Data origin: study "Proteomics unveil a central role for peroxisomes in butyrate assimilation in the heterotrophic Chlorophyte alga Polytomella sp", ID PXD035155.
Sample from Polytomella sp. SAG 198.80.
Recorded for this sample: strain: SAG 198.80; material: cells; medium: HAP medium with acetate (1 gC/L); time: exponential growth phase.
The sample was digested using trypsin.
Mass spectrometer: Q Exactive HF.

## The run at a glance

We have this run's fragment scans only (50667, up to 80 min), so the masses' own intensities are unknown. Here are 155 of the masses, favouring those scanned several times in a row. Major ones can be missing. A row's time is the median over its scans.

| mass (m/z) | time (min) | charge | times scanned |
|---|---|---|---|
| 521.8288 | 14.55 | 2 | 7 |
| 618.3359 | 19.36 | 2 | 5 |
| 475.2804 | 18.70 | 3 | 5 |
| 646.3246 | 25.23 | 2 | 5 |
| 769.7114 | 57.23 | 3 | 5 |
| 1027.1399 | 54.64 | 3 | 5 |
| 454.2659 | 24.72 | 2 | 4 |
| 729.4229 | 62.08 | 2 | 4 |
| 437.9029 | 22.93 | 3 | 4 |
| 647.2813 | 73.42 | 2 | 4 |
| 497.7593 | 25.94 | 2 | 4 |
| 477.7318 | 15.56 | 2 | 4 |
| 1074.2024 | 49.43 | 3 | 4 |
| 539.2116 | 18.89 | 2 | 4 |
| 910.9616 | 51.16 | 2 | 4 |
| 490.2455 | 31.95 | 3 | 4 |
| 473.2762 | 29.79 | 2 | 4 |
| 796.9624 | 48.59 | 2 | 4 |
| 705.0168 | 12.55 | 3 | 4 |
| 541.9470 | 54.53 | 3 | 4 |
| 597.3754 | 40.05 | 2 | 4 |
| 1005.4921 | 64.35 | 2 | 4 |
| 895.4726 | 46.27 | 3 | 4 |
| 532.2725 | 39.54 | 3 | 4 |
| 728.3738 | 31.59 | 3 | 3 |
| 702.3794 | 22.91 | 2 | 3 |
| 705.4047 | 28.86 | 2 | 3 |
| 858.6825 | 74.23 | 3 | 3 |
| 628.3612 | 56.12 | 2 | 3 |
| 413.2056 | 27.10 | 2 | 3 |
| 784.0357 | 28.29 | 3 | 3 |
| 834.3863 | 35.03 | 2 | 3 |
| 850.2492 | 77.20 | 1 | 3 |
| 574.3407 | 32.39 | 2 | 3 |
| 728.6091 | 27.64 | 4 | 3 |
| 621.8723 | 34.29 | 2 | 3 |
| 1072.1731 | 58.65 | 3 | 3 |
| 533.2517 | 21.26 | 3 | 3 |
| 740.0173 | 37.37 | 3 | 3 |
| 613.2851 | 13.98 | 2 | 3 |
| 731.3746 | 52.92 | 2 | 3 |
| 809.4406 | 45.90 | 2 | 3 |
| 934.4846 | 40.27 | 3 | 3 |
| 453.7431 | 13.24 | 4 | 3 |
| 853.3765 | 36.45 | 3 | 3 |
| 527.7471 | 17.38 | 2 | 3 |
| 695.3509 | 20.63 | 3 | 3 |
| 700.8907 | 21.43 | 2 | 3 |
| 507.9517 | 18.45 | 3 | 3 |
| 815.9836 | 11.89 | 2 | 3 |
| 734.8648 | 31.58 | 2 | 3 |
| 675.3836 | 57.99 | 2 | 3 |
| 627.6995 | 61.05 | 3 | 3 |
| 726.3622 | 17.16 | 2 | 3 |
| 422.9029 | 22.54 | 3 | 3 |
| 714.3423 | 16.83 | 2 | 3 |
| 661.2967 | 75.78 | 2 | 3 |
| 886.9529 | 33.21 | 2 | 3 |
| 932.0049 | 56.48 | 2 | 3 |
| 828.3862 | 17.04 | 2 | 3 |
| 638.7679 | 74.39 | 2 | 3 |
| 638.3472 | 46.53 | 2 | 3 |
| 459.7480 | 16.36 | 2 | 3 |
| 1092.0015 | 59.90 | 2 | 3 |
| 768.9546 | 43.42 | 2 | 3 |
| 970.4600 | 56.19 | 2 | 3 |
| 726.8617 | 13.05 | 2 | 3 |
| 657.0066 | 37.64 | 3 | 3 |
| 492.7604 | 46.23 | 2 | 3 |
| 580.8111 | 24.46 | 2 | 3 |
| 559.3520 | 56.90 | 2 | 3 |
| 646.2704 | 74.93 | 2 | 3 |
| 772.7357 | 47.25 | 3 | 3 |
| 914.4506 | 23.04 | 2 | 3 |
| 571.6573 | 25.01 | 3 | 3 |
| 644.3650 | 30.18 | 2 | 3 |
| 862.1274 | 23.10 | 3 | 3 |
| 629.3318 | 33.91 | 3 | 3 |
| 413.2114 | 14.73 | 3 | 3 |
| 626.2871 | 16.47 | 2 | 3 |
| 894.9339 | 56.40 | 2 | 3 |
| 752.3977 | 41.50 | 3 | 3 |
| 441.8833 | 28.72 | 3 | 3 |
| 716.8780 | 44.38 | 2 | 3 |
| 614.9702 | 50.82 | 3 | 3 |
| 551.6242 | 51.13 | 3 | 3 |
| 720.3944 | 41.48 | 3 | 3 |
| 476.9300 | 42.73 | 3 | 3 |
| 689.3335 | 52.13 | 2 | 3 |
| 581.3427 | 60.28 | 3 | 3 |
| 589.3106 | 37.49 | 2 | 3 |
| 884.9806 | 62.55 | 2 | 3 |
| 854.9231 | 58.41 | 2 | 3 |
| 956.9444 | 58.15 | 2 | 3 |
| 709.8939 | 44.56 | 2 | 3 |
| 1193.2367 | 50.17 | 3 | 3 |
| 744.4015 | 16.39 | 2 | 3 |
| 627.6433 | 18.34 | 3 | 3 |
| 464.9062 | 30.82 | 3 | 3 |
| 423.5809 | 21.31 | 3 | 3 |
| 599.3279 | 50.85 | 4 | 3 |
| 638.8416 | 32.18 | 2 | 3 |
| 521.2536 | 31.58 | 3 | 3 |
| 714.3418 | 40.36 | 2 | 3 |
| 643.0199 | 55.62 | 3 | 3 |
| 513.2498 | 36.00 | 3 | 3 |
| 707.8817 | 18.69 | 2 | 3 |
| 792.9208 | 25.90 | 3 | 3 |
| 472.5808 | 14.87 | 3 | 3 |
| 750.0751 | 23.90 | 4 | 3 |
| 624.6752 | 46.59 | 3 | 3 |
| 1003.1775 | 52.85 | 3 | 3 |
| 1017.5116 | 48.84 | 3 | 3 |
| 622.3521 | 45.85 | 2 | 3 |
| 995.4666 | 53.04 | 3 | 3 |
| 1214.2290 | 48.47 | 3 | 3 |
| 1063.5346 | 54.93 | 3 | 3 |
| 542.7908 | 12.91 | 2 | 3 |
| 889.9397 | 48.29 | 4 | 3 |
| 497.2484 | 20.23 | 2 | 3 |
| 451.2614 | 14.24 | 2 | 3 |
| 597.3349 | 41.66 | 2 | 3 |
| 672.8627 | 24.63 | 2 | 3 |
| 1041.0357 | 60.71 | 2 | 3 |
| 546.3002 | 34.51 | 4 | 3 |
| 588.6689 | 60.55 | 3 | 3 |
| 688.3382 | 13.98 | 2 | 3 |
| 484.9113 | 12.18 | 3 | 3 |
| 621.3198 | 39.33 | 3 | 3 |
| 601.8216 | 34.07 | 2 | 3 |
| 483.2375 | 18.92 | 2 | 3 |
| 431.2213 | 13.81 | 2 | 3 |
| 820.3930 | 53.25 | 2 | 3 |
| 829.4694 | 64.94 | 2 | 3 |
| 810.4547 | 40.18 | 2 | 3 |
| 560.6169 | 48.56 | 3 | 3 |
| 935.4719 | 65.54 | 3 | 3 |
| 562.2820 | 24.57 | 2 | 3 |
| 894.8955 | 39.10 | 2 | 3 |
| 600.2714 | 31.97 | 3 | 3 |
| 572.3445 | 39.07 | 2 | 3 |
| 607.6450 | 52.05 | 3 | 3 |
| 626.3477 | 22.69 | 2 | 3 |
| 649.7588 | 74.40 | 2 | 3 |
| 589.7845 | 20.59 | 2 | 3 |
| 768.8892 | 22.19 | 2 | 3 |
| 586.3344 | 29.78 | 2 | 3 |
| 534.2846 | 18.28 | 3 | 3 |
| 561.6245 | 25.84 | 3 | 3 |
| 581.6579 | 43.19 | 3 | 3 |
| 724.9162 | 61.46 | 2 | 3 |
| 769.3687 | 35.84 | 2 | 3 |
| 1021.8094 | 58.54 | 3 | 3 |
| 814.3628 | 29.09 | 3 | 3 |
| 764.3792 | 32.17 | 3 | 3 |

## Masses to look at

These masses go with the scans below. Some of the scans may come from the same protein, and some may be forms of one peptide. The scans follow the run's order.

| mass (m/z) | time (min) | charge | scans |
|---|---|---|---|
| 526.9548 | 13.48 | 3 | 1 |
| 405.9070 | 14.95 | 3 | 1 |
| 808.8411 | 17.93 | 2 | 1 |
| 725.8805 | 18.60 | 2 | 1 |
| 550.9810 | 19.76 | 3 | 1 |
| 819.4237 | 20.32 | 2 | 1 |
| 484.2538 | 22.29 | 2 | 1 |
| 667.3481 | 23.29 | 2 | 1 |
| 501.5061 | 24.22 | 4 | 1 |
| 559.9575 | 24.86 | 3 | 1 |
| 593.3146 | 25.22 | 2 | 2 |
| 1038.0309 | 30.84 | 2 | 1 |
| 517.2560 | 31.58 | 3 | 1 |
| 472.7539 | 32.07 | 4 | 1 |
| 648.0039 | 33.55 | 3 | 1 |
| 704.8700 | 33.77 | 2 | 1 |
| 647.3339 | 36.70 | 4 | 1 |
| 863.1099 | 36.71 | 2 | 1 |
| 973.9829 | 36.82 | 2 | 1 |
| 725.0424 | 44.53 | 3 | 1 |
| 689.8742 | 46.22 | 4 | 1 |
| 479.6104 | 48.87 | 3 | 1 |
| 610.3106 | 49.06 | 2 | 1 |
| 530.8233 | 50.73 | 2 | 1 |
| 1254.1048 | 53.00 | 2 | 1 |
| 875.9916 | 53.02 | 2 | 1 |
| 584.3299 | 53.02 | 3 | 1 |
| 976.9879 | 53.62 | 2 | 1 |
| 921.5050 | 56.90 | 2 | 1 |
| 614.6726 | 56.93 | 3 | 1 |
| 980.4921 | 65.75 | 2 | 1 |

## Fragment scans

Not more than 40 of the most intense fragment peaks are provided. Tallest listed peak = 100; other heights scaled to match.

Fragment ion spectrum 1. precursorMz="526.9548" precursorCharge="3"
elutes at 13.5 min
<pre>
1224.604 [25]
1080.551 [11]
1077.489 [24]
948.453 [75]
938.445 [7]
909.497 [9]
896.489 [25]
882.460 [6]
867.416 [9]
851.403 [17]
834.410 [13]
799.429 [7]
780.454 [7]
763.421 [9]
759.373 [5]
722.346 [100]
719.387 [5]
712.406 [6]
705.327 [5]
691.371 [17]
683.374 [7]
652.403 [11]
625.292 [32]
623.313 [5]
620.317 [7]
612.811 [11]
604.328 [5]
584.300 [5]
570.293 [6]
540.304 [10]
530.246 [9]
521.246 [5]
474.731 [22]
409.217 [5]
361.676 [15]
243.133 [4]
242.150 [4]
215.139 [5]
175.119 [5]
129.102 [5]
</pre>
Match: AAVLGSGNEQLTYKK (confident, 99%)
Protein: Phosphoribosylformylglycinamidine cyclo-ligase (PPAR00522_LOCUS17058, A0A7S0VJZ2, Polytomella parva)
Annotation: 652.403 is y5, 780.454 is y6, 909.497 is y7, 1080.551 is y9, 584.300 is y10^2+, 1224.604 is y11, 612.811 is y11^2+, 242.150 is b3, 129.102 is y1-H2O, 763.421 is y6-NH3

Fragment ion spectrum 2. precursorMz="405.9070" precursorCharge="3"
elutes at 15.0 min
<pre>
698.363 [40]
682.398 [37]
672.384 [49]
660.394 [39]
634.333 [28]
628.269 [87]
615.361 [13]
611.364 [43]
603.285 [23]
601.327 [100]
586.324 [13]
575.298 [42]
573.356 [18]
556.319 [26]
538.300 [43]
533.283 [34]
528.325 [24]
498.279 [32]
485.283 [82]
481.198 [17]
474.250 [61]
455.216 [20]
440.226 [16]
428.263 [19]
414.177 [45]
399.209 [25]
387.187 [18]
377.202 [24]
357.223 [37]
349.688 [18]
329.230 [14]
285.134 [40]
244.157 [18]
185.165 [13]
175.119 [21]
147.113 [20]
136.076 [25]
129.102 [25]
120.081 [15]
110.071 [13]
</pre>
Match: RSIAGASVDVIK (confident, 99%)
Protein: TRASH domain-containing protein (PPAR00522_LOCUS21984, A0A6U0ZKF8, Polytomella parva)
Annotation: 147.113 is y1, 573.356 is y5, 660.394 is y6, 357.223 is b3, 428.263 is b4, 485.283 is b5, 556.319 is b6, 129.102 is y1-H2O, 329.230 is a3, 528.325 is a6

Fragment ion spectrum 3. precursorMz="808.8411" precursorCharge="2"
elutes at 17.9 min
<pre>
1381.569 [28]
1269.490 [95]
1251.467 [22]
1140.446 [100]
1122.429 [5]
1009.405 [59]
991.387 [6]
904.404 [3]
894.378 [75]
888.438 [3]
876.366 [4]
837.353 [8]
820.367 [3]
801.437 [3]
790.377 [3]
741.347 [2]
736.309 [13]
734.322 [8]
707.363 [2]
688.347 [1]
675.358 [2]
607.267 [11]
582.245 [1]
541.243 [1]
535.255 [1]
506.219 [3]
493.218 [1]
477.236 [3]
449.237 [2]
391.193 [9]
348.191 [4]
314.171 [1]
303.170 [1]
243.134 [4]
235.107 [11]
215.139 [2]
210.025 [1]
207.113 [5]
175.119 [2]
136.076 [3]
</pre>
Match: YAIEMDGTETDSER (confident, 99%)
Protein: 4-hydroxy-3-methylbut-2-en-1-yl diphosphate synthase (ferredoxin), chloroplastic (PPAR00522_LOCUS323, A0A7S0ULX5, Polytomella parva)
Annotation: 175.119 is y1, 391.193 is y3, 506.219 is y4, 607.267 is y5, 736.309 is y6, 837.353 is y7, 894.378 is y8, 1009.405 is y9, 1140.446 is y10, 1269.490 is y11, 235.107 is b2, 348.191 is b3, 477.236 is b4, 876.366 is y8-H2O, 991.387 is y9-H2O, 1122.429 is y10-H2O, 1251.467 is y11-H2O, 207.113 is a2, 449.237 is a4, 215.139 is IE-CO internal, 243.134 is IE internal, 314.171 is AIE internal, 136.076 is imm. Y

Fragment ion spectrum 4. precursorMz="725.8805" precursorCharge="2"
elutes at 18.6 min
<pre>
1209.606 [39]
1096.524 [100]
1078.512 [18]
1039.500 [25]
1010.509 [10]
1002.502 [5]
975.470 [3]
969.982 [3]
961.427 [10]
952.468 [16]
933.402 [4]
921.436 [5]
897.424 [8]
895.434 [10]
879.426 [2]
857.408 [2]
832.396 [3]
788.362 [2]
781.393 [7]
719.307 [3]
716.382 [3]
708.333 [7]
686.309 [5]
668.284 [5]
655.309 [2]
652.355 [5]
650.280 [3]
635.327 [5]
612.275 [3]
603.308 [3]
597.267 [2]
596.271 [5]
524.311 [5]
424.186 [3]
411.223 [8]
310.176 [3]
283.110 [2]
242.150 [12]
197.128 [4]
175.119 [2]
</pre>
Relative to scan 1, the neutral mass is about 128.10 Da lighter. Recurring here: scan 1's b3. Moved by the same mass: scan 1's y5 to 524.311 (y4 here), y6 to 652.355 (y5 here), y9 to 952.468 (y8 here), y11 to 1096.524 (y10 here).
Match: AAVLGSGNEQLTYK (confident, 99%)
Protein: Phosphoribosylformylglycinamidine cyclo-ligase (PPAR00522_LOCUS17058, A0A7S0VJZ2, Polytomella parva)
Annotation: 310.176 is y2, 411.223 is y3, 524.311 is y4, 652.355 is y5, 952.468 is y8, 1039.500 is y9, 1096.524 is y10, 1209.606 is y11, 242.150 is b3, 1078.512 is y10-H2O, 781.393 is b9-H2O

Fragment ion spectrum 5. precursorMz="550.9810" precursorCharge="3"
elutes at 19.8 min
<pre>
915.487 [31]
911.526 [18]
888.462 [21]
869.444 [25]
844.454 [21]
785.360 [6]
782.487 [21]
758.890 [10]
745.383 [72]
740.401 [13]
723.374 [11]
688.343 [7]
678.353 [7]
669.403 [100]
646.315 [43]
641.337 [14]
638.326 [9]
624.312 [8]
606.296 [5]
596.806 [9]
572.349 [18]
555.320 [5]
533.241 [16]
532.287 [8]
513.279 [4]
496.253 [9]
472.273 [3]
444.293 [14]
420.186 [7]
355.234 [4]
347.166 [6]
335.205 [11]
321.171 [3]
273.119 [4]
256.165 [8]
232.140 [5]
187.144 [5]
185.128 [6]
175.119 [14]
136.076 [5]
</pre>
Match: KQQQQVELPQGIVR (confident, 99%)
Protein: 4-hydroxy-3-methylbut-2-en-1-yl diphosphate synthase (ferredoxin), chloroplastic (PPAR00522_LOCUS323, A0A7S0ULX5, Polytomella parva)
Annotation: 175.119 is y1, 444.293 is y4, 572.349 is y5, 669.403 is y6, 335.205 is y6^2+, 782.487 is y7, 911.526 is y8, 513.279 is b4, 641.337 is b5, 321.171 is b5^2+, 740.401 is b6, 869.444 is b7, 555.320 is y5-NH3, 496.253 is b4-NH3, 624.312 is b5-NH3, 723.374 is b6-NH3

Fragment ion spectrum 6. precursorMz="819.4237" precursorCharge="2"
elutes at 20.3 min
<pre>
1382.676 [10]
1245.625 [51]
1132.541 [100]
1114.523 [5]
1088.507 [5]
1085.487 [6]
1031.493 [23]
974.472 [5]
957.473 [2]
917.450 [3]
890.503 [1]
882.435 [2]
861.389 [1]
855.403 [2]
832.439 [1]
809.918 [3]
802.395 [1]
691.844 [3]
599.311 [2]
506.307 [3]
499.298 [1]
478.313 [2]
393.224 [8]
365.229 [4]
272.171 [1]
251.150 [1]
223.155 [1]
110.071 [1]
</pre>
Match: GVVHITGGGMTENIPR (confident, 99%)
Protein: Phosphoribosylformylglycinamidine cyclo-ligase (PPAR00522_LOCUS17058, A0A7S0VJZ2, Polytomella parva)
Annotation: 272.171 is y2, 499.298 is y4, 917.450 is y8, 974.472 is y9, 1031.493 is y10, 1132.541 is y11, 1245.625 is y12, 1382.676 is y13, 691.844 is y13^2+, 393.224 is b4, 506.307 is b5, 1114.523 is y11-H2O, 365.229 is a4, 478.313 is a5, 223.155 is HI-CO internal, 251.150 is HI internal, 110.071 is imm. H

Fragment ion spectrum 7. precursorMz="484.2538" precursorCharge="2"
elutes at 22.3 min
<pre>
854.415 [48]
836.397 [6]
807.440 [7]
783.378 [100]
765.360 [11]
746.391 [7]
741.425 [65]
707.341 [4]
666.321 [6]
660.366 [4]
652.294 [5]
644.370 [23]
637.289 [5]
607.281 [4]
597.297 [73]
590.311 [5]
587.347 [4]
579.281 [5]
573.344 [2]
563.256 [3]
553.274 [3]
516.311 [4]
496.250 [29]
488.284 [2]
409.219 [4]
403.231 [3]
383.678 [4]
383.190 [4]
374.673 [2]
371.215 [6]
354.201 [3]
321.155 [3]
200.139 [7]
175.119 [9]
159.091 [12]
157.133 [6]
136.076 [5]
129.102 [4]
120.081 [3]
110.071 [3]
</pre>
Match: LAWTSAYR (confident, 99%)
Protein: TRASH domain-containing protein (PPAR00522_LOCUS21984, A0A6U0ZKF8, Polytomella parva)
Annotation: 175.119 is y1, 409.219 is y3, 496.250 is y4, 597.297 is y5, 783.378 is y6, 854.415 is y7, 321.155 is y2-NH3, 765.360 is y6-H2O, 383.190 is y6-H2O^2+, 383.678 is y6-NH3^2+, 836.397 is y7-H2O, 157.133 is a2, 136.076 is imm. Y, 159.091 is imm. W

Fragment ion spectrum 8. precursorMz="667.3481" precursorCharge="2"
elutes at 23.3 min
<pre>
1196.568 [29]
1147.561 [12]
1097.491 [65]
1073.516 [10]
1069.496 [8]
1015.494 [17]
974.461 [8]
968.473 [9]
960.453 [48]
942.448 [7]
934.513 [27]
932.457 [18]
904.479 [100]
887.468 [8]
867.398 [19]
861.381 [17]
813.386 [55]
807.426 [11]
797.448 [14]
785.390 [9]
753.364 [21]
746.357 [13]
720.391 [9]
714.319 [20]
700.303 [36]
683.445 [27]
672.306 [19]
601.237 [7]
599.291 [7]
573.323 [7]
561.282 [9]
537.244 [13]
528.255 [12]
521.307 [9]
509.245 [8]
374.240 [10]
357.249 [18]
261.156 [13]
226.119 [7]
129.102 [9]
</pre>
Match: VDGQHYLFLNK (confident, 99%)
Protein: TRASH domain-containing protein (PPAR00522_LOCUS21984, A0A6U0ZKF8, Polytomella parva)
Annotation: 261.156 is y2, 374.240 is y3, 521.307 is y4, 797.448 is y6, 934.513 is y7, 537.244 is b5, 700.303 is b6, 813.386 is b7, 960.453 is b8, 129.102 is y1-H2O, 942.448 is b8-H2O, 509.245 is a5, 672.306 is a6, 785.390 is a7, 932.457 is a8, 561.282 is HYLF internal

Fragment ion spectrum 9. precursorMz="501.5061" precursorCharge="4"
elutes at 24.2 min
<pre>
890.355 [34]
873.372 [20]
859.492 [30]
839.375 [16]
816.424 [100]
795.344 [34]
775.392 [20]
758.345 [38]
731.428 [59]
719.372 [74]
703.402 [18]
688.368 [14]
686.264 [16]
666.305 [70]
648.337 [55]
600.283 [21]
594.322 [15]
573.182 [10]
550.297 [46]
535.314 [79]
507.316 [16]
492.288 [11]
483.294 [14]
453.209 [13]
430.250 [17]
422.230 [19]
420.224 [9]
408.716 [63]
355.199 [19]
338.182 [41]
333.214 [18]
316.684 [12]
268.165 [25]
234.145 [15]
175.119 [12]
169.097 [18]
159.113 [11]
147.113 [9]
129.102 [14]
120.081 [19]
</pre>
Match: RHGALPVQVATDGTFDYR (confident, 99%)
Protein: 4-hydroxy-3-methylbut-2-en-1-yl diphosphate synthase (ferredoxin), chloroplastic (PPAR00522_LOCUS323, A0A7S0ULX5, Polytomella parva)
Annotation: 175.119 is y1, 338.182 is y2, 453.209 is y3, 600.283 is y4, 758.345 is y6, 873.372 is y7, 422.230 is b4, 535.314 is b5, 316.684 is b6^2+, 731.428 is b7, 859.492 is b8, 430.250 is b8^2+, 507.316 is a5, 120.081 is imm. F

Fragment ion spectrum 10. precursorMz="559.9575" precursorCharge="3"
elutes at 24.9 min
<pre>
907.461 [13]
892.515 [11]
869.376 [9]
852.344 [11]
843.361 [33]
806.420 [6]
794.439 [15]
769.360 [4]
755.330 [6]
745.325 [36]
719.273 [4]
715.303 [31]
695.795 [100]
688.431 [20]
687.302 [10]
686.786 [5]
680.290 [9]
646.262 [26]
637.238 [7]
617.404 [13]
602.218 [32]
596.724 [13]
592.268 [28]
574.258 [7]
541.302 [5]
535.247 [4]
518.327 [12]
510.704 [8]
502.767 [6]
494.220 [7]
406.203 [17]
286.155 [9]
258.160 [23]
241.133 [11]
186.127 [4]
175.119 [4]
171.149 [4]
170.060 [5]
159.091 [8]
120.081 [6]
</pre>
Match: HGEYDLAGFAVGSVKK (fairly confident, 90%)
Protein: Phosphoribosylformylglycinamidine cyclo-ligase (PPAR00522_LOCUS17058, A0A7S0VJZ2, Polytomella parva)
Annotation: 518.327 is y5, 688.431 is y7, 892.515 is y9, 602.218 is b5, 715.303 is b6, 843.361 is b8, 687.302 is a6, 120.081 is imm. F

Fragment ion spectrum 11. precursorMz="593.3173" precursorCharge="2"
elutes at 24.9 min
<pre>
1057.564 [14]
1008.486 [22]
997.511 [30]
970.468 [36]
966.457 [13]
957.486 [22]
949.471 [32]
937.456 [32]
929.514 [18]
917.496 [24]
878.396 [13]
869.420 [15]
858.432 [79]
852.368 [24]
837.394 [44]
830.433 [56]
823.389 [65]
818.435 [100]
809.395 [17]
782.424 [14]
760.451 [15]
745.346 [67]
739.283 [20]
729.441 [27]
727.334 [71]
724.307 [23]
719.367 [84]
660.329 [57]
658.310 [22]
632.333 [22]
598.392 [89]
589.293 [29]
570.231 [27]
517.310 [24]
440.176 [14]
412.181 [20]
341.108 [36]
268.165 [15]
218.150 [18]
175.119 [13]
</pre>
Match: QGGDVMPGLIAK (fairly confident, 90%)
Protein: 4-hydroxy-3-methylbut-2-en-1-yl diphosphate synthase (ferredoxin), chloroplastic (PPAR00522_LOCUS323, A0A7S0ULX5, Polytomella parva)
Annotation: 218.150 is y2, 598.392 is y6, 729.441 is y7, 1057.564 is y11, 341.108 is b4-NH3, 440.176 is b5-NH3, 570.231 is b6-H2O, 724.307 is b8-H2O, 837.394 is b9-H2O, 268.165 is PGL internal
Likely interfering peptide: RDDVTASLVVSDQTLR, 3+, precursor 592.31. Ions: 175.119 is y1, 517.310 is y4, 632.333 is y5, 719.367 is y6, 745.346 is b7, 818.435 is y7, 858.432 is b8

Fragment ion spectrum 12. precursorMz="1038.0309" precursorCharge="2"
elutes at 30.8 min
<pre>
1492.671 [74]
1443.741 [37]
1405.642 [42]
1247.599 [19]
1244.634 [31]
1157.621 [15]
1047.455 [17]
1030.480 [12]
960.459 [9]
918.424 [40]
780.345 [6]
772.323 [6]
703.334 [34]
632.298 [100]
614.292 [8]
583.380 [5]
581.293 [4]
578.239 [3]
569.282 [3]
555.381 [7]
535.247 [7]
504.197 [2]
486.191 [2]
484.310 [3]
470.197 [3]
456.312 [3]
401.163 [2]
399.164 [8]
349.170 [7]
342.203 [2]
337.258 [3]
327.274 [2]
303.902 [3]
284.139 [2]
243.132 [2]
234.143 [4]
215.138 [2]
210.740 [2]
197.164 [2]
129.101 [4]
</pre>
Match: KILEVSGTSLESQAPWDSK (confident, 99%)
Protein: Phosphoribosylformylglycinamidine cyclo-ligase (PPAR00522_LOCUS17058, A0A7S0VJZ2, Polytomella parva)
Annotation: 234.143 is y2, 349.170 is y3, 535.247 is y4, 632.298 is y5, 703.334 is y6, 918.424 is y8, 1047.455 is y9, 1247.599 is y11, 1405.642 is y13, 1492.671 is y14, 484.310 is b4, 583.380 is b5, 1157.621 is b11, 1443.741 is b14, 129.101 is y1-H2O, 614.292 is y5-H2O, 337.258 is b3-H2O, 327.274 is a3, 456.312 is a4, 555.381 is a5, 215.138 is LE-CO internal, 243.132 is LE internal, 284.139 is PW internal, 399.164 is PWD internal, 470.197 is APWD internal, 486.191 is PWDS internal

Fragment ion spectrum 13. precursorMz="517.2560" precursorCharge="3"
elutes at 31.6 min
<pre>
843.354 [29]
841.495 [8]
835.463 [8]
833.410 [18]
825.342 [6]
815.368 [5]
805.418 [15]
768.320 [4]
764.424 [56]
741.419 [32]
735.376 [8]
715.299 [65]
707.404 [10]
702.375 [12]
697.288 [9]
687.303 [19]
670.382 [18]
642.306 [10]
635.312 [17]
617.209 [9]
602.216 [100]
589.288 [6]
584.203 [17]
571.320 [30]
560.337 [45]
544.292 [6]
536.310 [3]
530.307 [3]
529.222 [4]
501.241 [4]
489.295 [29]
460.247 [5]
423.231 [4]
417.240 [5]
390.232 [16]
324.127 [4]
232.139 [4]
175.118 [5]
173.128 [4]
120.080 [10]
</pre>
Compared with scan 10, this peptide measures about 128.10 Da lighter. Shared peaks include scan 10's b5, b6 and b8. Moved by the same mass: that scan's y5 to 390.232 (y4 here), y7 to 560.337 (y6 here), y9 to 764.424 (y8 here).
Match: HGEYDLAGFAVGSVK (confident, 99%)
Protein: Phosphoribosylformylglycinamidine cyclo-ligase (PPAR00522_LOCUS17058, A0A7S0VJZ2, Polytomella parva)
Annotation: 390.232 is y4, 489.295 is y5, 560.337 is y6, 707.404 is y7, 764.424 is y8, 835.463 is y9, 324.127 is b3, 602.216 is b5, 715.299 is b6, 843.354 is b8, 584.203 is b5-H2O, 697.288 is b6-H2O, 768.320 is b7-H2O, 825.342 is b8-H2O, 687.303 is a6, 120.080 is imm. F

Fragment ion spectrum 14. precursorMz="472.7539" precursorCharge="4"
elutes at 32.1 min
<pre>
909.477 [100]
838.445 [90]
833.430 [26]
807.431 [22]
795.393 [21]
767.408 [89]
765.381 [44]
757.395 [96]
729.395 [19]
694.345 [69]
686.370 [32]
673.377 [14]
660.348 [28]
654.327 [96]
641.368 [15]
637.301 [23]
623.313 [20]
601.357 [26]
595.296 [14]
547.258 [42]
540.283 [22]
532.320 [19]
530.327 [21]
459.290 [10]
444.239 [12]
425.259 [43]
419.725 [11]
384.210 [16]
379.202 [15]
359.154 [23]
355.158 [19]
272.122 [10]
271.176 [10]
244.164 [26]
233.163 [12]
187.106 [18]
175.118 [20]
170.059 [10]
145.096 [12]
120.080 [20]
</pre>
Match: TALSHADVALAALNDHLR (fairly confident, 90%)
Protein: Uncharacterized protein (PPAR00522_LOCUS10385, A0A7S0UXA4, Polytomella parva)
Annotation: 175.118 is y1, 425.259 is y3, 540.283 is y4, 654.327 is y5, 767.408 is y6, 384.210 is y6^2+, 838.445 is y7, 419.725 is y7^2+, 909.477 is y8, 795.393 is b8, 271.176 is y2-NH3, 637.301 is y5-NH3, 145.096 is a2

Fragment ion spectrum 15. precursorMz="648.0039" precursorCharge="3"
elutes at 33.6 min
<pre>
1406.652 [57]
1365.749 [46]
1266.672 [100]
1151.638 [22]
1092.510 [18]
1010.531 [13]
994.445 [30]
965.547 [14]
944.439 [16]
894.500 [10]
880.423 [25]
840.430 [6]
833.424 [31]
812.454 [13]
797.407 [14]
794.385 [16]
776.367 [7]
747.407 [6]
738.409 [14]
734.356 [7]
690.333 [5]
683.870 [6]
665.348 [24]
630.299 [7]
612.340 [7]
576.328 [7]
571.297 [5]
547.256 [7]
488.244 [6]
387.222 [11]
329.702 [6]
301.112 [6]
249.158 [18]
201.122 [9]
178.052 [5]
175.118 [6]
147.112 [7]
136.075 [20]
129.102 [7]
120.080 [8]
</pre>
Match: LYGDQVDSVARPYAFIK (confident, 99%)
Protein: Uncharacterized protein (PPAR00522_LOCUS21418, A0A7S0YQF9, Polytomella parva)
Annotation: 147.112 is y1, 738.409 is y6, 894.500 is y7, 965.547 is y8, 1151.638 is y10, 576.328 is y10^2+, 1266.672 is y11, 1365.749 is y12, 747.407 is y13^2+, 833.424 is y15^2+, 129.102 is y1-H2O, 249.158 is a2, 301.112 is GDQ internal, 120.080 is imm. F, 136.075 is imm. Y

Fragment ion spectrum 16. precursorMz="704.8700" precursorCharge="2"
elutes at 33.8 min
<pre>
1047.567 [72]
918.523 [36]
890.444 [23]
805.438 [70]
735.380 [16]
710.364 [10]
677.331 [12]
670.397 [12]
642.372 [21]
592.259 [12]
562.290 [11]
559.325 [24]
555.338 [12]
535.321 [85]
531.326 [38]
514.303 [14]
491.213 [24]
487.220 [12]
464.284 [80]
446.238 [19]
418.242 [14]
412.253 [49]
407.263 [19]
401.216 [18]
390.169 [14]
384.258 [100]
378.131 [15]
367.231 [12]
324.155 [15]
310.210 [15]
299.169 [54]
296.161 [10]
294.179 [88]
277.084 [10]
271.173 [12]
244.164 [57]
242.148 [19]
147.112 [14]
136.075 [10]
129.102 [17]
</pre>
Match: ITM(+15.99)ELYADIVPK (confident, 99%)
Protein: Peptidyl-prolyl cis-trans isomerase (PPAR00522_LOCUS15291, A0A7S0V5V1, Polytomella parva)
Annotation: 147.112 is y1, 244.164 is y2, 642.372 is y6, 805.438 is y7, 918.523 is y8, 1047.567 is y9, 491.213 is b4, 129.102 is y1-H2O, 310.210 is IVP internal, 378.131 is TM(+15.99)E internal, 390.169 is M(+15.99)EL internal, 136.075 is imm. Y

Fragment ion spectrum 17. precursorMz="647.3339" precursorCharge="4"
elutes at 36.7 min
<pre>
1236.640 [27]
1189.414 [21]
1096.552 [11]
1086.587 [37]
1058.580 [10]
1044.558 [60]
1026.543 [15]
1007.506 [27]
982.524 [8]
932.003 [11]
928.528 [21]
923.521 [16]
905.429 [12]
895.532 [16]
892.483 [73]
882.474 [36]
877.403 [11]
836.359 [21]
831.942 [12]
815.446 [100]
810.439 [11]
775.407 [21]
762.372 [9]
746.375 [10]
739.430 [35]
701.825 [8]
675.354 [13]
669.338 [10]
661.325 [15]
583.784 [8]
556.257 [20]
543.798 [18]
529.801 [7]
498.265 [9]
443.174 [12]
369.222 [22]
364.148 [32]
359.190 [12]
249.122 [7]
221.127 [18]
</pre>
Match: DGTVYSTVTLAELTKDPEVTYKR (fairly confident, 90%)
Protein: 4-hydroxy-3-methylbut-2-en-1-yl diphosphate synthase (ferredoxin), chloroplastic (PPAR00522_LOCUS323, A0A7S0ULX5, Polytomella parva)
Annotation: 892.483 is y7, 1007.506 is y8, 1236.640 is y10, 675.354 is y11^2+, 775.407 is y13^2+, 831.942 is y14^2+, 882.474 is y15^2+, 932.003 is y16^2+, 982.524 is y17^2+

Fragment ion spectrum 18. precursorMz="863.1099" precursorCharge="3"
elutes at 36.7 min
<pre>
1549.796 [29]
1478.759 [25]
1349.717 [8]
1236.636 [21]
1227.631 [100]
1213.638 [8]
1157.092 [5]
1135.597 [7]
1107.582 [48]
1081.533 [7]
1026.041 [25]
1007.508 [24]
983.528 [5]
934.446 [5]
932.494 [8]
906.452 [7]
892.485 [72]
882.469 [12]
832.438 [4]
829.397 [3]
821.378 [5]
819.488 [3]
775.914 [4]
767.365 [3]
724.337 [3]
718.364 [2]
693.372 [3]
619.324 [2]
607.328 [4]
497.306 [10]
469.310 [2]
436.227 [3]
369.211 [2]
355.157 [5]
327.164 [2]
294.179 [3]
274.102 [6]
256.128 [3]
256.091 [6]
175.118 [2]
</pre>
Match: DGTVYSTVTLAELTKDPEVTYKR selected as M+1 (confident, 99%)
Protein: 4-hydroxy-3-methylbut-2-en-1-yl diphosphate synthase (ferredoxin), chloroplastic (PPAR00522_LOCUS323, A0A7S0ULX5, Polytomella parva)
Annotation: 175.118 is y1, 892.485 is y7, 1007.508 is y8, 1135.597 is y9, 1236.636 is y10, 1349.717 is y11, 1478.759 is y12, 1549.796 is y13, 882.469 is y15^2+, 1026.041 is y18^2+, 1107.582 is y19^2+, 1157.092 is y20^2+, 274.102 is b3, 1227.631 is y22-NH3^2+, 256.091 is b3-H2O, 355.157 is b4-H2O, 718.364 is PEVTYK internal

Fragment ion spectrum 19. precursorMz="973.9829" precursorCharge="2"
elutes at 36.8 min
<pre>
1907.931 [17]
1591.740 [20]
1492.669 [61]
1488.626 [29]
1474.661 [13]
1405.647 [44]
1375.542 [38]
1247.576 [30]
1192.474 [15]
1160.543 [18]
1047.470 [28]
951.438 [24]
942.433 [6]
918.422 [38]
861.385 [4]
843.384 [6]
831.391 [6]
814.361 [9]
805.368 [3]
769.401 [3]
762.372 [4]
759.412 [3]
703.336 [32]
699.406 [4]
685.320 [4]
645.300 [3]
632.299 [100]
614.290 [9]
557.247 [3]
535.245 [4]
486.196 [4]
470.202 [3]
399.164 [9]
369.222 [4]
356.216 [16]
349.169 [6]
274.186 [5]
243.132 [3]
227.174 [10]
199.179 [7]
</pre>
Relative to scan 12, the neutral mass is about 128.10 Da lighter. Recurring here: scan 12's y4, y5, y6, y8, y9, y11, y13 and y14. Shifted by that mass: scan 12's b4 to 356.216 (b3 here).
Match: ILEVSGTSLESQAPWDSK (confident, 99%)
Protein: Phosphoribosylformylglycinamidine cyclo-ligase (PPAR00522_LOCUS17058, A0A7S0VJZ2, Polytomella parva)
Annotation: 349.169 is y3, 535.245 is y4, 632.299 is y5, 703.336 is y6, 831.391 is y7, 918.422 is y8, 1047.470 is y9, 1160.543 is y10, 1247.576 is y11, 1405.647 is y13, 1492.669 is y14, 1591.740 is y15, 227.174 is b2, 356.216 is b3, 614.290 is y5-H2O, 685.320 is y6-H2O, 814.361 is y7-NH3, 1474.661 is y14-H2O, 769.401 is b8-H2O, 199.179 is a2, 243.132 is LE internal, 399.164 is PWD internal, 470.202 is APWD internal, 486.196 is PWDS internal

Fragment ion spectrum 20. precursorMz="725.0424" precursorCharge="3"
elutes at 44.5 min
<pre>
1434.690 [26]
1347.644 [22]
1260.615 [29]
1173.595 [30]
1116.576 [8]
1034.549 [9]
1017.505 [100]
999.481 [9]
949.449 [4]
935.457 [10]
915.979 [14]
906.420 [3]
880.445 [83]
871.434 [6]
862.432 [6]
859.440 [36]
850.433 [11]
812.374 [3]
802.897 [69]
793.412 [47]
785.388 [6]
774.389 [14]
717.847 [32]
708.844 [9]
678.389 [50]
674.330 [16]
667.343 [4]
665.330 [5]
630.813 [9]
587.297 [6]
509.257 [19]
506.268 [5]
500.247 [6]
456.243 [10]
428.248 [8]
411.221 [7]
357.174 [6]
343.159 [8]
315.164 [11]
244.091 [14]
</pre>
Match: AGDVLLGLSSSGVHSN(+0.98)GFSLVR (confident, 99%)
Protein: Phosphoribosylformylglycinamidine cyclo-ligase (PPAR00522_LOCUS17058, A0A7S0VJZ2, Polytomella parva)
Annotation: 678.389 is y6, 793.412 is y7, 880.445 is y8, 1017.505 is y9, 509.257 is y9^2+, 1116.576 is y10, 1173.595 is y11, 587.297 is y11^2+, 1260.615 is y12, 630.813 is y12^2+, 1347.644 is y13, 674.330 is y13^2+, 1434.690 is y14, 717.847 is y14^2+, 774.389 is y15^2+, 802.897 is y16^2+, 859.440 is y17^2+, 915.979 is y18^2+, 244.091 is b3, 343.159 is b4, 456.243 is b5, 862.432 is y8-H2O, 999.481 is y9-H2O, 500.247 is y9-H2O^2+, 665.330 is y13-H2O^2+, 708.844 is y14-H2O^2+, 850.433 is y17-H2O^2+, 315.164 is a4, 428.248 is a5

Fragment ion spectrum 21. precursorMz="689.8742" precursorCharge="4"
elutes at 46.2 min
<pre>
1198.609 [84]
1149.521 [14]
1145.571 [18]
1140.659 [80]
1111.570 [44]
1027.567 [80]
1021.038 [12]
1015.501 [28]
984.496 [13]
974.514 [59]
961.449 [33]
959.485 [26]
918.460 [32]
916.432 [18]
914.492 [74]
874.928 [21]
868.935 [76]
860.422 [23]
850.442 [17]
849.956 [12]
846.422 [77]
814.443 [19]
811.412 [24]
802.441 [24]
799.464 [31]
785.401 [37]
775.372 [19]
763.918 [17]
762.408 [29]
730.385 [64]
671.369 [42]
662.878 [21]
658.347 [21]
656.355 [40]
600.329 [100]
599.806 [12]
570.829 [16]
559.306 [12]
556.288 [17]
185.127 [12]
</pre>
Match: LAVGMPFKDVATSDAILLDKAPGIADK (fairly confident, 90%)
Protein: 4-hydroxy-3-methylbut-2-en-1-yl diphosphate synthase (ferredoxin), chloroplastic (PPAR00522_LOCUS323, A0A7S0ULX5, Polytomella parva)
Annotation: 600.329 is y6, 671.369 is y7, 799.464 is y8, 914.492 is y9, 1027.567 is y10, 1140.659 is y11, 570.829 is y11^2+, 662.878 is y13^2+, 763.918 is y15^2+, 814.443 is y16^2+, 849.956 is y17^2+, 1021.038 is y20^2+, 762.408 is y22^3+, 185.127 is b2, 959.485 is b9, 1111.570 is b11-H2O, 556.288 is b11-H2O^2+, 658.347 is PFKDVA internal
Likely interfering peptide: LKDVEAEMVNYFLSHKDEASVGLR, 4+, precursor 688.35. Ions: 656.355 is b6, 785.401 is b7, 846.422 is y8, 916.432 is b8, 974.514 is y9, 1015.501 is b9, 1198.609 is y11

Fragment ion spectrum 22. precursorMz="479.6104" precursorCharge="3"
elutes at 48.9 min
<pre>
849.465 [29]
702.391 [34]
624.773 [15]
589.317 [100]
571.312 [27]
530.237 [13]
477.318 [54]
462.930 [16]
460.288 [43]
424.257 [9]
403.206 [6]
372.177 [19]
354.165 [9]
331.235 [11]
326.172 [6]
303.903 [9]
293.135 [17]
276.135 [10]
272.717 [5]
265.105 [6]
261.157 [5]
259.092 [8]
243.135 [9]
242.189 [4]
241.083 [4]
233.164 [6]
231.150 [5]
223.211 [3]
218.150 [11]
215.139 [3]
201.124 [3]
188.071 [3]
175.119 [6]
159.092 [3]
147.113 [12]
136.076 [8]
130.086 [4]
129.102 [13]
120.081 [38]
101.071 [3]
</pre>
Match: KLAFQFLEELAK (confident, 99%)
Protein: Uncharacterized protein (PPAR00522_LOCUS21418, A0A7S0YQF9, Polytomella parva)
Annotation: 147.113 is y1, 218.150 is y2, 331.235 is y3, 589.317 is y5, 702.391 is y6, 849.465 is y7, 242.189 is b2, 460.288 is b4, 129.102 is y1-H2O, 130.086 is y1-NH3, 201.124 is y2-NH3, 571.312 is y5-H2O, 215.139 is LE-CO internal, 233.164 is FL-CO internal, 241.083 is EE-H2O internal, 243.135 is LE internal, 259.092 is EE internal, 261.157 is FL internal, 276.135 is FQ internal, 354.165 is LEE-H2O internal, 372.177 is LEE internal, 101.071 is imm. Q, 120.081 is imm. F

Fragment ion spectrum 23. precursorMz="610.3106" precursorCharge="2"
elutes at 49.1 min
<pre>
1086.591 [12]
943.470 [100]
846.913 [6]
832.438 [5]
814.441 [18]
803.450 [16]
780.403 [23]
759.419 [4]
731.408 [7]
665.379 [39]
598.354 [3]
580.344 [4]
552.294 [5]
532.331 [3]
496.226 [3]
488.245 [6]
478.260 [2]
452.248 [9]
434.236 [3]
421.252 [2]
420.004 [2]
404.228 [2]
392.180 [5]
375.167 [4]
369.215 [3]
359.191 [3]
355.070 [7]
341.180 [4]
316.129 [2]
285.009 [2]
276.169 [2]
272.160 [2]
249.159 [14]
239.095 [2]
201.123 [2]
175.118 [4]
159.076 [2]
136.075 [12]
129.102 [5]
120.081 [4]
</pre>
Match: YIYDLMFVR (confident, 99%)
Protein: G10 protein (PPAR00522_LOCUS13243, A0A7S0V5F3, Polytomella parva)
Annotation: 175.118 is y1, 421.252 is y3, 552.294 is y4, 665.379 is y5, 780.403 is y6, 943.470 is y7, 404.228 is y3-NH3, 249.159 is a2, 392.180 is IYD internal, 120.081 is imm. F, 136.075 is imm. Y

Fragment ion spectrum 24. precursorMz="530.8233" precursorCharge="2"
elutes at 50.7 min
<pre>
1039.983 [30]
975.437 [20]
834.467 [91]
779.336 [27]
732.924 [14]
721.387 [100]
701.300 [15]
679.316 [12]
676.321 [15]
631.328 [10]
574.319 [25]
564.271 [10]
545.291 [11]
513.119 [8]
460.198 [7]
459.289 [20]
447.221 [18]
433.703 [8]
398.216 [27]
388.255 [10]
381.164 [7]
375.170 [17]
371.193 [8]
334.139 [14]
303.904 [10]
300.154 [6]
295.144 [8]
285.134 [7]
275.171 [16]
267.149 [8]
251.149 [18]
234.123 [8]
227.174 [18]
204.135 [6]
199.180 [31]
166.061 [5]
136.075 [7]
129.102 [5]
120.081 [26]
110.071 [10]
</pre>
Match: LLIFDALAGK (confident, 99%)
Protein: Adenylyltransferase and sulfurtransferase MOCS3 (MOCS3, A0A7S0YKG2, Polytomella parva)
Annotation: 204.135 is y2, 275.171 is y3, 388.255 is y4, 459.289 is y5, 574.319 is y6, 721.387 is y7, 834.467 is y8, 227.174 is b2, 129.102 is y1-H2O, 199.180 is a2, 300.154 is DAL internal, 334.139 is FDA internal, 371.193 is DALA internal, 447.221 is IFDA internal, 120.081 is imm. F

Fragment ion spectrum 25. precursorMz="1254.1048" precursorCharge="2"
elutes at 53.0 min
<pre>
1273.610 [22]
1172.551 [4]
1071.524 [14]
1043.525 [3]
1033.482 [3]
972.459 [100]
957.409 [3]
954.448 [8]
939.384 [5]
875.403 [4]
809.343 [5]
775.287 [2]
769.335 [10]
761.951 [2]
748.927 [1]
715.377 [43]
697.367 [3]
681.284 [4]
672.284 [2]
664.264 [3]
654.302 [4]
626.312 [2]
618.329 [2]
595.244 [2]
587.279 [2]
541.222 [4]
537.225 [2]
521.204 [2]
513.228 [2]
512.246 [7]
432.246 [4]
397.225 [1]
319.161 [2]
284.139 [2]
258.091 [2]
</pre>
Match: AGPNTNGSQFFIC(+57.02)TVPTPWLDGK (tentative, 60%); or something unlisted (tentative, 40%)
Protein: Peptidyl-prolyl cis-trans isomerase (PPAR00522_LOCUS15291, A0A7S0V5V1, Polytomella parva), if the peptide is right
Annotation: 319.161 is y3, 432.246 is y4, 618.329 is y5, 715.377 is y6, 1273.610 is y11, 697.367 is y6-H2O, 595.244 is b7-NH3, 681.284 is b8-H2O, 809.343 is b9-H2O, 957.409 is b10-NH3, 397.225 is PWL internal, 512.246 is PWLD internal

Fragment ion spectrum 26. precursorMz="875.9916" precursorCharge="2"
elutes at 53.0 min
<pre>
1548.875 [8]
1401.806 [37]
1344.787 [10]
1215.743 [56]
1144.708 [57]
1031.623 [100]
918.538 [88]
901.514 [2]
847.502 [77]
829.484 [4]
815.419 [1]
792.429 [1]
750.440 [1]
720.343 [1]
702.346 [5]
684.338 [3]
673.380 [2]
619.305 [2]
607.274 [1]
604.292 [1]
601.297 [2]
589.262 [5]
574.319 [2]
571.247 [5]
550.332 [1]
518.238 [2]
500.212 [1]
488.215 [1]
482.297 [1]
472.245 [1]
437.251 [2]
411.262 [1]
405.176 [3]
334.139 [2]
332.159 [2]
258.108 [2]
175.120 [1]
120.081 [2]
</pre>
Match: TTFGEALLAPTVIYVR (confident, 99%)
Protein: Phosphoribosylformylglycinamidine cyclo-ligase (PPAR00522_LOCUS17058, A0A7S0VJZ2, Polytomella parva)
Annotation: 175.120 is y1, 437.251 is y3, 550.332 is y4, 847.502 is y7, 918.538 is y8, 1031.623 is y9, 1144.708 is y10, 1215.743 is y11, 1344.787 is y12, 1401.806 is y13, 1548.875 is y14, 607.274 is b6, 829.484 is y7-H2O, 901.514 is y8-NH3, 332.159 is b3-H2O, 589.262 is b6-H2O, 702.346 is b7-H2O, 258.108 is GEA internal, 334.139 is FGE internal, 405.176 is FGEA internal, 411.262 is PTVI internal, 574.319 is PTVIY internal, 120.081 is imm. F

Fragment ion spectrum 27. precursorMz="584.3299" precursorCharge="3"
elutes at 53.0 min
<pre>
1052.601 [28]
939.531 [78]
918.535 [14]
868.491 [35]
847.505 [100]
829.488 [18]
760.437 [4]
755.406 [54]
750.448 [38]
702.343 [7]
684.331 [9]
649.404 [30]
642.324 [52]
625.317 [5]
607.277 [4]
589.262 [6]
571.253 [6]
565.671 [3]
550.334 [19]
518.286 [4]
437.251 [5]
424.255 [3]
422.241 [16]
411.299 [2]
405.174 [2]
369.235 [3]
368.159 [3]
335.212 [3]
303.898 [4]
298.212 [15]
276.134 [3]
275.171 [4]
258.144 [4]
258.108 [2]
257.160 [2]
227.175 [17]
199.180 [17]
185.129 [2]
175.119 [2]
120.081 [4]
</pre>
The same neutral mass as scan 26, in a different charge state and at about the same time. The peaks in common include that scan's b6, y1, y3, y4, y7 and y8.
Match: TTFGEALLAPTVIYVR (confident, 99%)
Protein: Phosphoribosylformylglycinamidine cyclo-ligase (PPAR00522_LOCUS17058, A0A7S0VJZ2, Polytomella parva)
Annotation: 175.119 is y1, 437.251 is y3, 550.334 is y4, 649.404 is y5, 750.448 is y6, 847.505 is y7, 424.255 is y7^2+, 918.535 is y8, 607.277 is b6, 257.160 is y2-NH3, 829.488 is y7-H2O, 589.262 is b6-H2O, 702.343 is b7-H2O, 258.108 is GEA internal, 298.212 is ALL internal, 405.174 is FGEA internal, 120.081 is imm. F

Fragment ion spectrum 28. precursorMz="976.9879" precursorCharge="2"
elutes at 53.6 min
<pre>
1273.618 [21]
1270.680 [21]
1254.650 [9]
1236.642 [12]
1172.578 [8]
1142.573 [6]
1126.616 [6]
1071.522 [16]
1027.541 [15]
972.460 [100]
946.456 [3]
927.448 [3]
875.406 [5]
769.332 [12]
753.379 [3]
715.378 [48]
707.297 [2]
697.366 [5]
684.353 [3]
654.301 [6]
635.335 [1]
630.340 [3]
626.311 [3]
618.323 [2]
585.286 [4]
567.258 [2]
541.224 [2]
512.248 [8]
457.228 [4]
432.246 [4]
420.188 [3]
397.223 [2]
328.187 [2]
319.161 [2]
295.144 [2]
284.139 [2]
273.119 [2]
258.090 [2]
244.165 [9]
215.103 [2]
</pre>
Match: GSQFFIC(+57.02)TVPTPWLDGK (confident, 98%)
Protein: Peptidyl-prolyl cis-trans isomerase (PPAR00522_LOCUS15291, A0A7S0V5V1, Polytomella parva)
Annotation: 319.161 is y3, 432.246 is y4, 618.323 is y5, 715.378 is y6, 1273.618 is y11, 273.119 is b3, 420.188 is b4, 567.258 is b5, 697.366 is y6-H2O, 397.223 is PWL internal, 512.248 is PWLD internal

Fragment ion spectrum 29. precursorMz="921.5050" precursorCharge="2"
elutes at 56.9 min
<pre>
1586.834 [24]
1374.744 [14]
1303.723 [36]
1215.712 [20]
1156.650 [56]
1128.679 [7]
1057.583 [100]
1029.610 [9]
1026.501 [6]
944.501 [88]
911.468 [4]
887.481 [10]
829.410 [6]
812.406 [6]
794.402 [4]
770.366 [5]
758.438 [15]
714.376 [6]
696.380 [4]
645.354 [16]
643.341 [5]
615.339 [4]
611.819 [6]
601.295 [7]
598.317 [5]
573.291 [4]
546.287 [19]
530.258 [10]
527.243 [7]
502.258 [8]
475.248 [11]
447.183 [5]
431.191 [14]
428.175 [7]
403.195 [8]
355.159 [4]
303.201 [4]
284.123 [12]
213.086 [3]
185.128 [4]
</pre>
Match: AIAPDAFVLGEIVAGDGVK (confident, 99%)
Protein: Phosphoribosylformylglycinamidine cyclo-ligase (PPAR00522_LOCUS17058, A0A7S0VJZ2, Polytomella parva)
Annotation: 303.201 is y3, 475.248 is y5, 546.287 is y6, 645.354 is y7, 758.438 is y8, 887.481 is y9, 944.501 is y10, 1057.583 is y11, 1156.650 is y12, 1303.723 is y13, 1586.834 is y16, 185.128 is b2, 213.086 is PD internal, 284.123 is APD internal, 355.159 is APDA internal, 431.191 is PDAF internal, 530.258 is PDAFV internal, 643.341 is PDAFVL internal
Likely interfering peptide: VPTNDVSVVDLTVLLEK, 2+, precursor 921.02. Ions: 527.243 is b5, 1026.501 is b10, 1029.610 is y9, 1128.679 is y10, 1215.712 is y11

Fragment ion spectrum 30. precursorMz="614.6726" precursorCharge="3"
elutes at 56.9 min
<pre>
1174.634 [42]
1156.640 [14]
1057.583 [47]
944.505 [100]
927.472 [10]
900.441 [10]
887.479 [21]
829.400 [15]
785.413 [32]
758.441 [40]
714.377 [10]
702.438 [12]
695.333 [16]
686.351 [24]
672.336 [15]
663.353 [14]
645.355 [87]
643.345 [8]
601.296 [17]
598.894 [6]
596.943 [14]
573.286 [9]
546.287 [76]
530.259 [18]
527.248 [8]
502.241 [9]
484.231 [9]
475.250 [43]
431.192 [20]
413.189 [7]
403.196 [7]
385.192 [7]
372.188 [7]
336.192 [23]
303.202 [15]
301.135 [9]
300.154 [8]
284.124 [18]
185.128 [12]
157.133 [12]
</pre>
Same neutral mass as scan 29, at another charge and at about the same time. Shared peaks include scan 29's y3, y5, y6, y7, y8, y9, y10 and y11.
Match: AIAPDAFVLGEIVAGDGVK (confident, 99%)
Protein: Phosphoribosylformylglycinamidine cyclo-ligase (PPAR00522_LOCUS17058, A0A7S0VJZ2, Polytomella parva)
Annotation: 303.202 is y3, 475.250 is y5, 546.287 is y6, 645.355 is y7, 758.441 is y8, 887.479 is y9, 944.505 is y10, 1057.583 is y11, 185.128 is b2, 686.351 is b7, 785.413 is b8, 927.472 is y10-NH3, 157.133 is a2, 284.124 is APD internal, 300.154 is LGE internal, 431.192 is PDAF internal, 530.259 is PDAFV internal, 643.345 is PDAFVL internal

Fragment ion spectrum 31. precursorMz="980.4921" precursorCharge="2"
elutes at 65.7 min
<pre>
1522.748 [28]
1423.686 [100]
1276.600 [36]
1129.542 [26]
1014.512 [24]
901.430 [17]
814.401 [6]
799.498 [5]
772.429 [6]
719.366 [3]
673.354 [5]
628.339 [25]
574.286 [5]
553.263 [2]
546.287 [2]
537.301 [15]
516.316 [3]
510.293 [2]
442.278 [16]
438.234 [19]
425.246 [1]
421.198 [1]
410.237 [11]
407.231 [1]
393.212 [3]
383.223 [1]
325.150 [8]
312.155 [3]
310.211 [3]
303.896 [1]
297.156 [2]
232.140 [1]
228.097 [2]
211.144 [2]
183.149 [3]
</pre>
Match: (+42.01)-ANPIVFFDISADGEPLGR (confident, 99%)
Protein: Peptidyl-prolyl cis-trans isomerase (PPAR00522_LOCUS15291, A0A7S0V5V1, Polytomella parva)
Annotation: 232.140 is y2, 442.278 is y4, 628.339 is y6, 814.401 is y8, 901.430 is y9, 1014.512 is y10, 1129.542 is y11, 1276.600 is y12, 1423.686 is y13, 1522.748 is y14, 228.097 is b2, 325.150 is b3, 438.234 is b4, 537.301 is b5, 425.246 is y4-NH3, 297.156 is a3, 410.237 is a4, 183.149 is PI-CO internal, 211.144 is PI internal, 310.211 is PIV internal

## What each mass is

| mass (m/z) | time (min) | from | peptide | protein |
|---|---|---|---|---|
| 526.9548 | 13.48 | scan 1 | AAVLGSGNEQLTYKK | Phosphoribosylformylglycinamidine cyclo-ligase (A0A7S0VJZ2) |
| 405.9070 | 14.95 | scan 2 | RSIAGASVDVIK | TRASH domain-containing protein (A0A6U0ZKF8) |
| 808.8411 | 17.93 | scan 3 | YAIEMDGTETDSER | 4-hydroxy-3-methylbut-2-en-1-yl diphosphate synthase (ferredoxin), chloroplastic (A0A7S0ULX5) |
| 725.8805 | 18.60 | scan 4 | AAVLGSGNEQLTYK | Phosphoribosylformylglycinamidine cyclo-ligase (A0A7S0VJZ2) |
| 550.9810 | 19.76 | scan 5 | KQQQQVELPQGIVR | 4-hydroxy-3-methylbut-2-en-1-yl diphosphate synthase (ferredoxin), chloroplastic (A0A7S0ULX5) |
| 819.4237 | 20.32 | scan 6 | GVVHITGGGMTENIPR | Phosphoribosylformylglycinamidine cyclo-ligase (A0A7S0VJZ2) |
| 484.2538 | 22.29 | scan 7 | LAWTSAYR | TRASH domain-containing protein (A0A6U0ZKF8) |
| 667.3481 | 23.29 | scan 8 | VDGQHYLFLNK | TRASH domain-containing protein (A0A6U0ZKF8) |
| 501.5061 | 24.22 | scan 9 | RHGALPVQVATDGTFDYR | 4-hydroxy-3-methylbut-2-en-1-yl diphosphate synthase (ferredoxin), chloroplastic (A0A7S0ULX5) |
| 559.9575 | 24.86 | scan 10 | HGEYDLAGFAVGSVKK | Phosphoribosylformylglycinamidine cyclo-ligase (A0A7S0VJZ2) |
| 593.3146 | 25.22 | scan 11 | QGGDVMPGLIAK | 4-hydroxy-3-methylbut-2-en-1-yl diphosphate synthase (ferredoxin), chloroplastic (A0A7S0ULX5) |
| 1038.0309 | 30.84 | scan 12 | KILEVSGTSLESQAPWDSK | Phosphoribosylformylglycinamidine cyclo-ligase (A0A7S0VJZ2) |
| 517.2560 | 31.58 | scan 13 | HGEYDLAGFAVGSVK | Phosphoribosylformylglycinamidine cyclo-ligase (A0A7S0VJZ2) |
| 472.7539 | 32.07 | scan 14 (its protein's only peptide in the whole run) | TALSHADVALAALNDHLR | Uncharacterized protein (A0A7S0UXA4) (rests on one peptide) |
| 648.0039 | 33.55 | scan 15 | LYGDQVDSVARPYAFIK | Uncharacterized protein (A0A7S0YQF9) |
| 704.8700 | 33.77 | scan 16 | ITM(+15.99)ELYADIVPK | Peptidyl-prolyl cis-trans isomerase (A0A7S0V5V1) |
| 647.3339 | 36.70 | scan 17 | DGTVYSTVTLAELTKDPEVTYKR | 4-hydroxy-3-methylbut-2-en-1-yl diphosphate synthase (ferredoxin), chloroplastic (A0A7S0ULX5) |
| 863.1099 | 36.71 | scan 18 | DGTVYSTVTLAELTKDPEVTYKR selected as M+1 | 4-hydroxy-3-methylbut-2-en-1-yl diphosphate synthase (ferredoxin), chloroplastic (A0A7S0ULX5) |
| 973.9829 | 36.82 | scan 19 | ILEVSGTSLESQAPWDSK | Phosphoribosylformylglycinamidine cyclo-ligase (A0A7S0VJZ2) |
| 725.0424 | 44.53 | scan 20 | AGDVLLGLSSSGVHSN(+0.98)GFSLVR | Phosphoribosylformylglycinamidine cyclo-ligase (A0A7S0VJZ2) |
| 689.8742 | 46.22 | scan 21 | LAVGMPFKDVATSDAILLDKAPGIADK | 4-hydroxy-3-methylbut-2-en-1-yl diphosphate synthase (ferredoxin), chloroplastic (A0A7S0ULX5) |
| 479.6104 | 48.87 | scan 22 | KLAFQFLEELAK | Uncharacterized protein (A0A7S0YQF9) |
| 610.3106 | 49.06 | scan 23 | YIYDLMFVR | G10 protein (A0A7S0V5F3) |
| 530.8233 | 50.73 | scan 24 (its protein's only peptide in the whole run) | LLIFDALAGK | MOCS3 (rests on one peptide) |
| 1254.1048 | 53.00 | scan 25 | AGPNTNGSQFFIC(+57.02)TVPTPWLDGK (uncertain) | Peptidyl-prolyl cis-trans isomerase (A0A7S0V5V1), if the peptide is right |
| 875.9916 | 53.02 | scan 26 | TTFGEALLAPTVIYVR | Phosphoribosylformylglycinamidine cyclo-ligase (A0A7S0VJZ2) |
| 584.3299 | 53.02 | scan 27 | TTFGEALLAPTVIYVR | Phosphoribosylformylglycinamidine cyclo-ligase (A0A7S0VJZ2) |
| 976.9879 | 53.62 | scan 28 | GSQFFIC(+57.02)TVPTPWLDGK | Peptidyl-prolyl cis-trans isomerase (A0A7S0V5V1) |
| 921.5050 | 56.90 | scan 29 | AIAPDAFVLGEIVAGDGVK | Phosphoribosylformylglycinamidine cyclo-ligase (A0A7S0VJZ2) |
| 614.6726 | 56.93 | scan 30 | AIAPDAFVLGEIVAGDGVK | Phosphoribosylformylglycinamidine cyclo-ligase (A0A7S0VJZ2) |
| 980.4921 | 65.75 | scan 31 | (+42.01)-ANPIVFFDISADGEPLGR | Peptidyl-prolyl cis-trans isomerase (A0A7S0V5V1) |

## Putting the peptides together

- Scans 1, 4, 6, 10, 12, 13, 19, 20, 26, 27, 29 and 30: 10 peptides of Phosphoribosylformylglycinamidine cyclo-ligase (PPAR00522_LOCUS17058, A0A7S0VJZ2, Polytomella parva). These scans cover residues 31-45, 172-187, 199-255, 268-283 and 342-360 of its 362 residues.
- Scans 2, 7 and 8: 3 peptides of TRASH domain-containing protein (PPAR00522_LOCUS21984, A0A6U0ZKF8, Polytomella parva). These scans cover residues 26-36, 51-58 and 83-94 of its 136 residues.
- Scans 3, 5, 9, 11, 17, 18 and 21: 6 peptides of 4-hydroxy-3-methylbut-2-en-1-yl diphosphate synthase (ferredoxin), chloroplastic (PPAR00522_LOCUS323, A0A7S0ULX5, Polytomella parva). These scans cover residues 343-360, 366-388, 393-419, 448-459 and 469-496 of its 701 residues.
- Scans 15 and 22: 2 peptides of Uncharacterized protein (PPAR00522_LOCUS21418, A0A7S0YQF9, Polytomella parva). These scans cover residues 83-94 and 99-115 of its 218 residues.
- Scans 16, 28 and 31: 3 peptides of Peptidyl-prolyl cis-trans isomerase (PPAR00522_LOCUS15291, A0A7S0V5V1, Polytomella parva). These scans cover residues 2-31 and 117-133 of its 173 residues. Scan 25 may belong here too.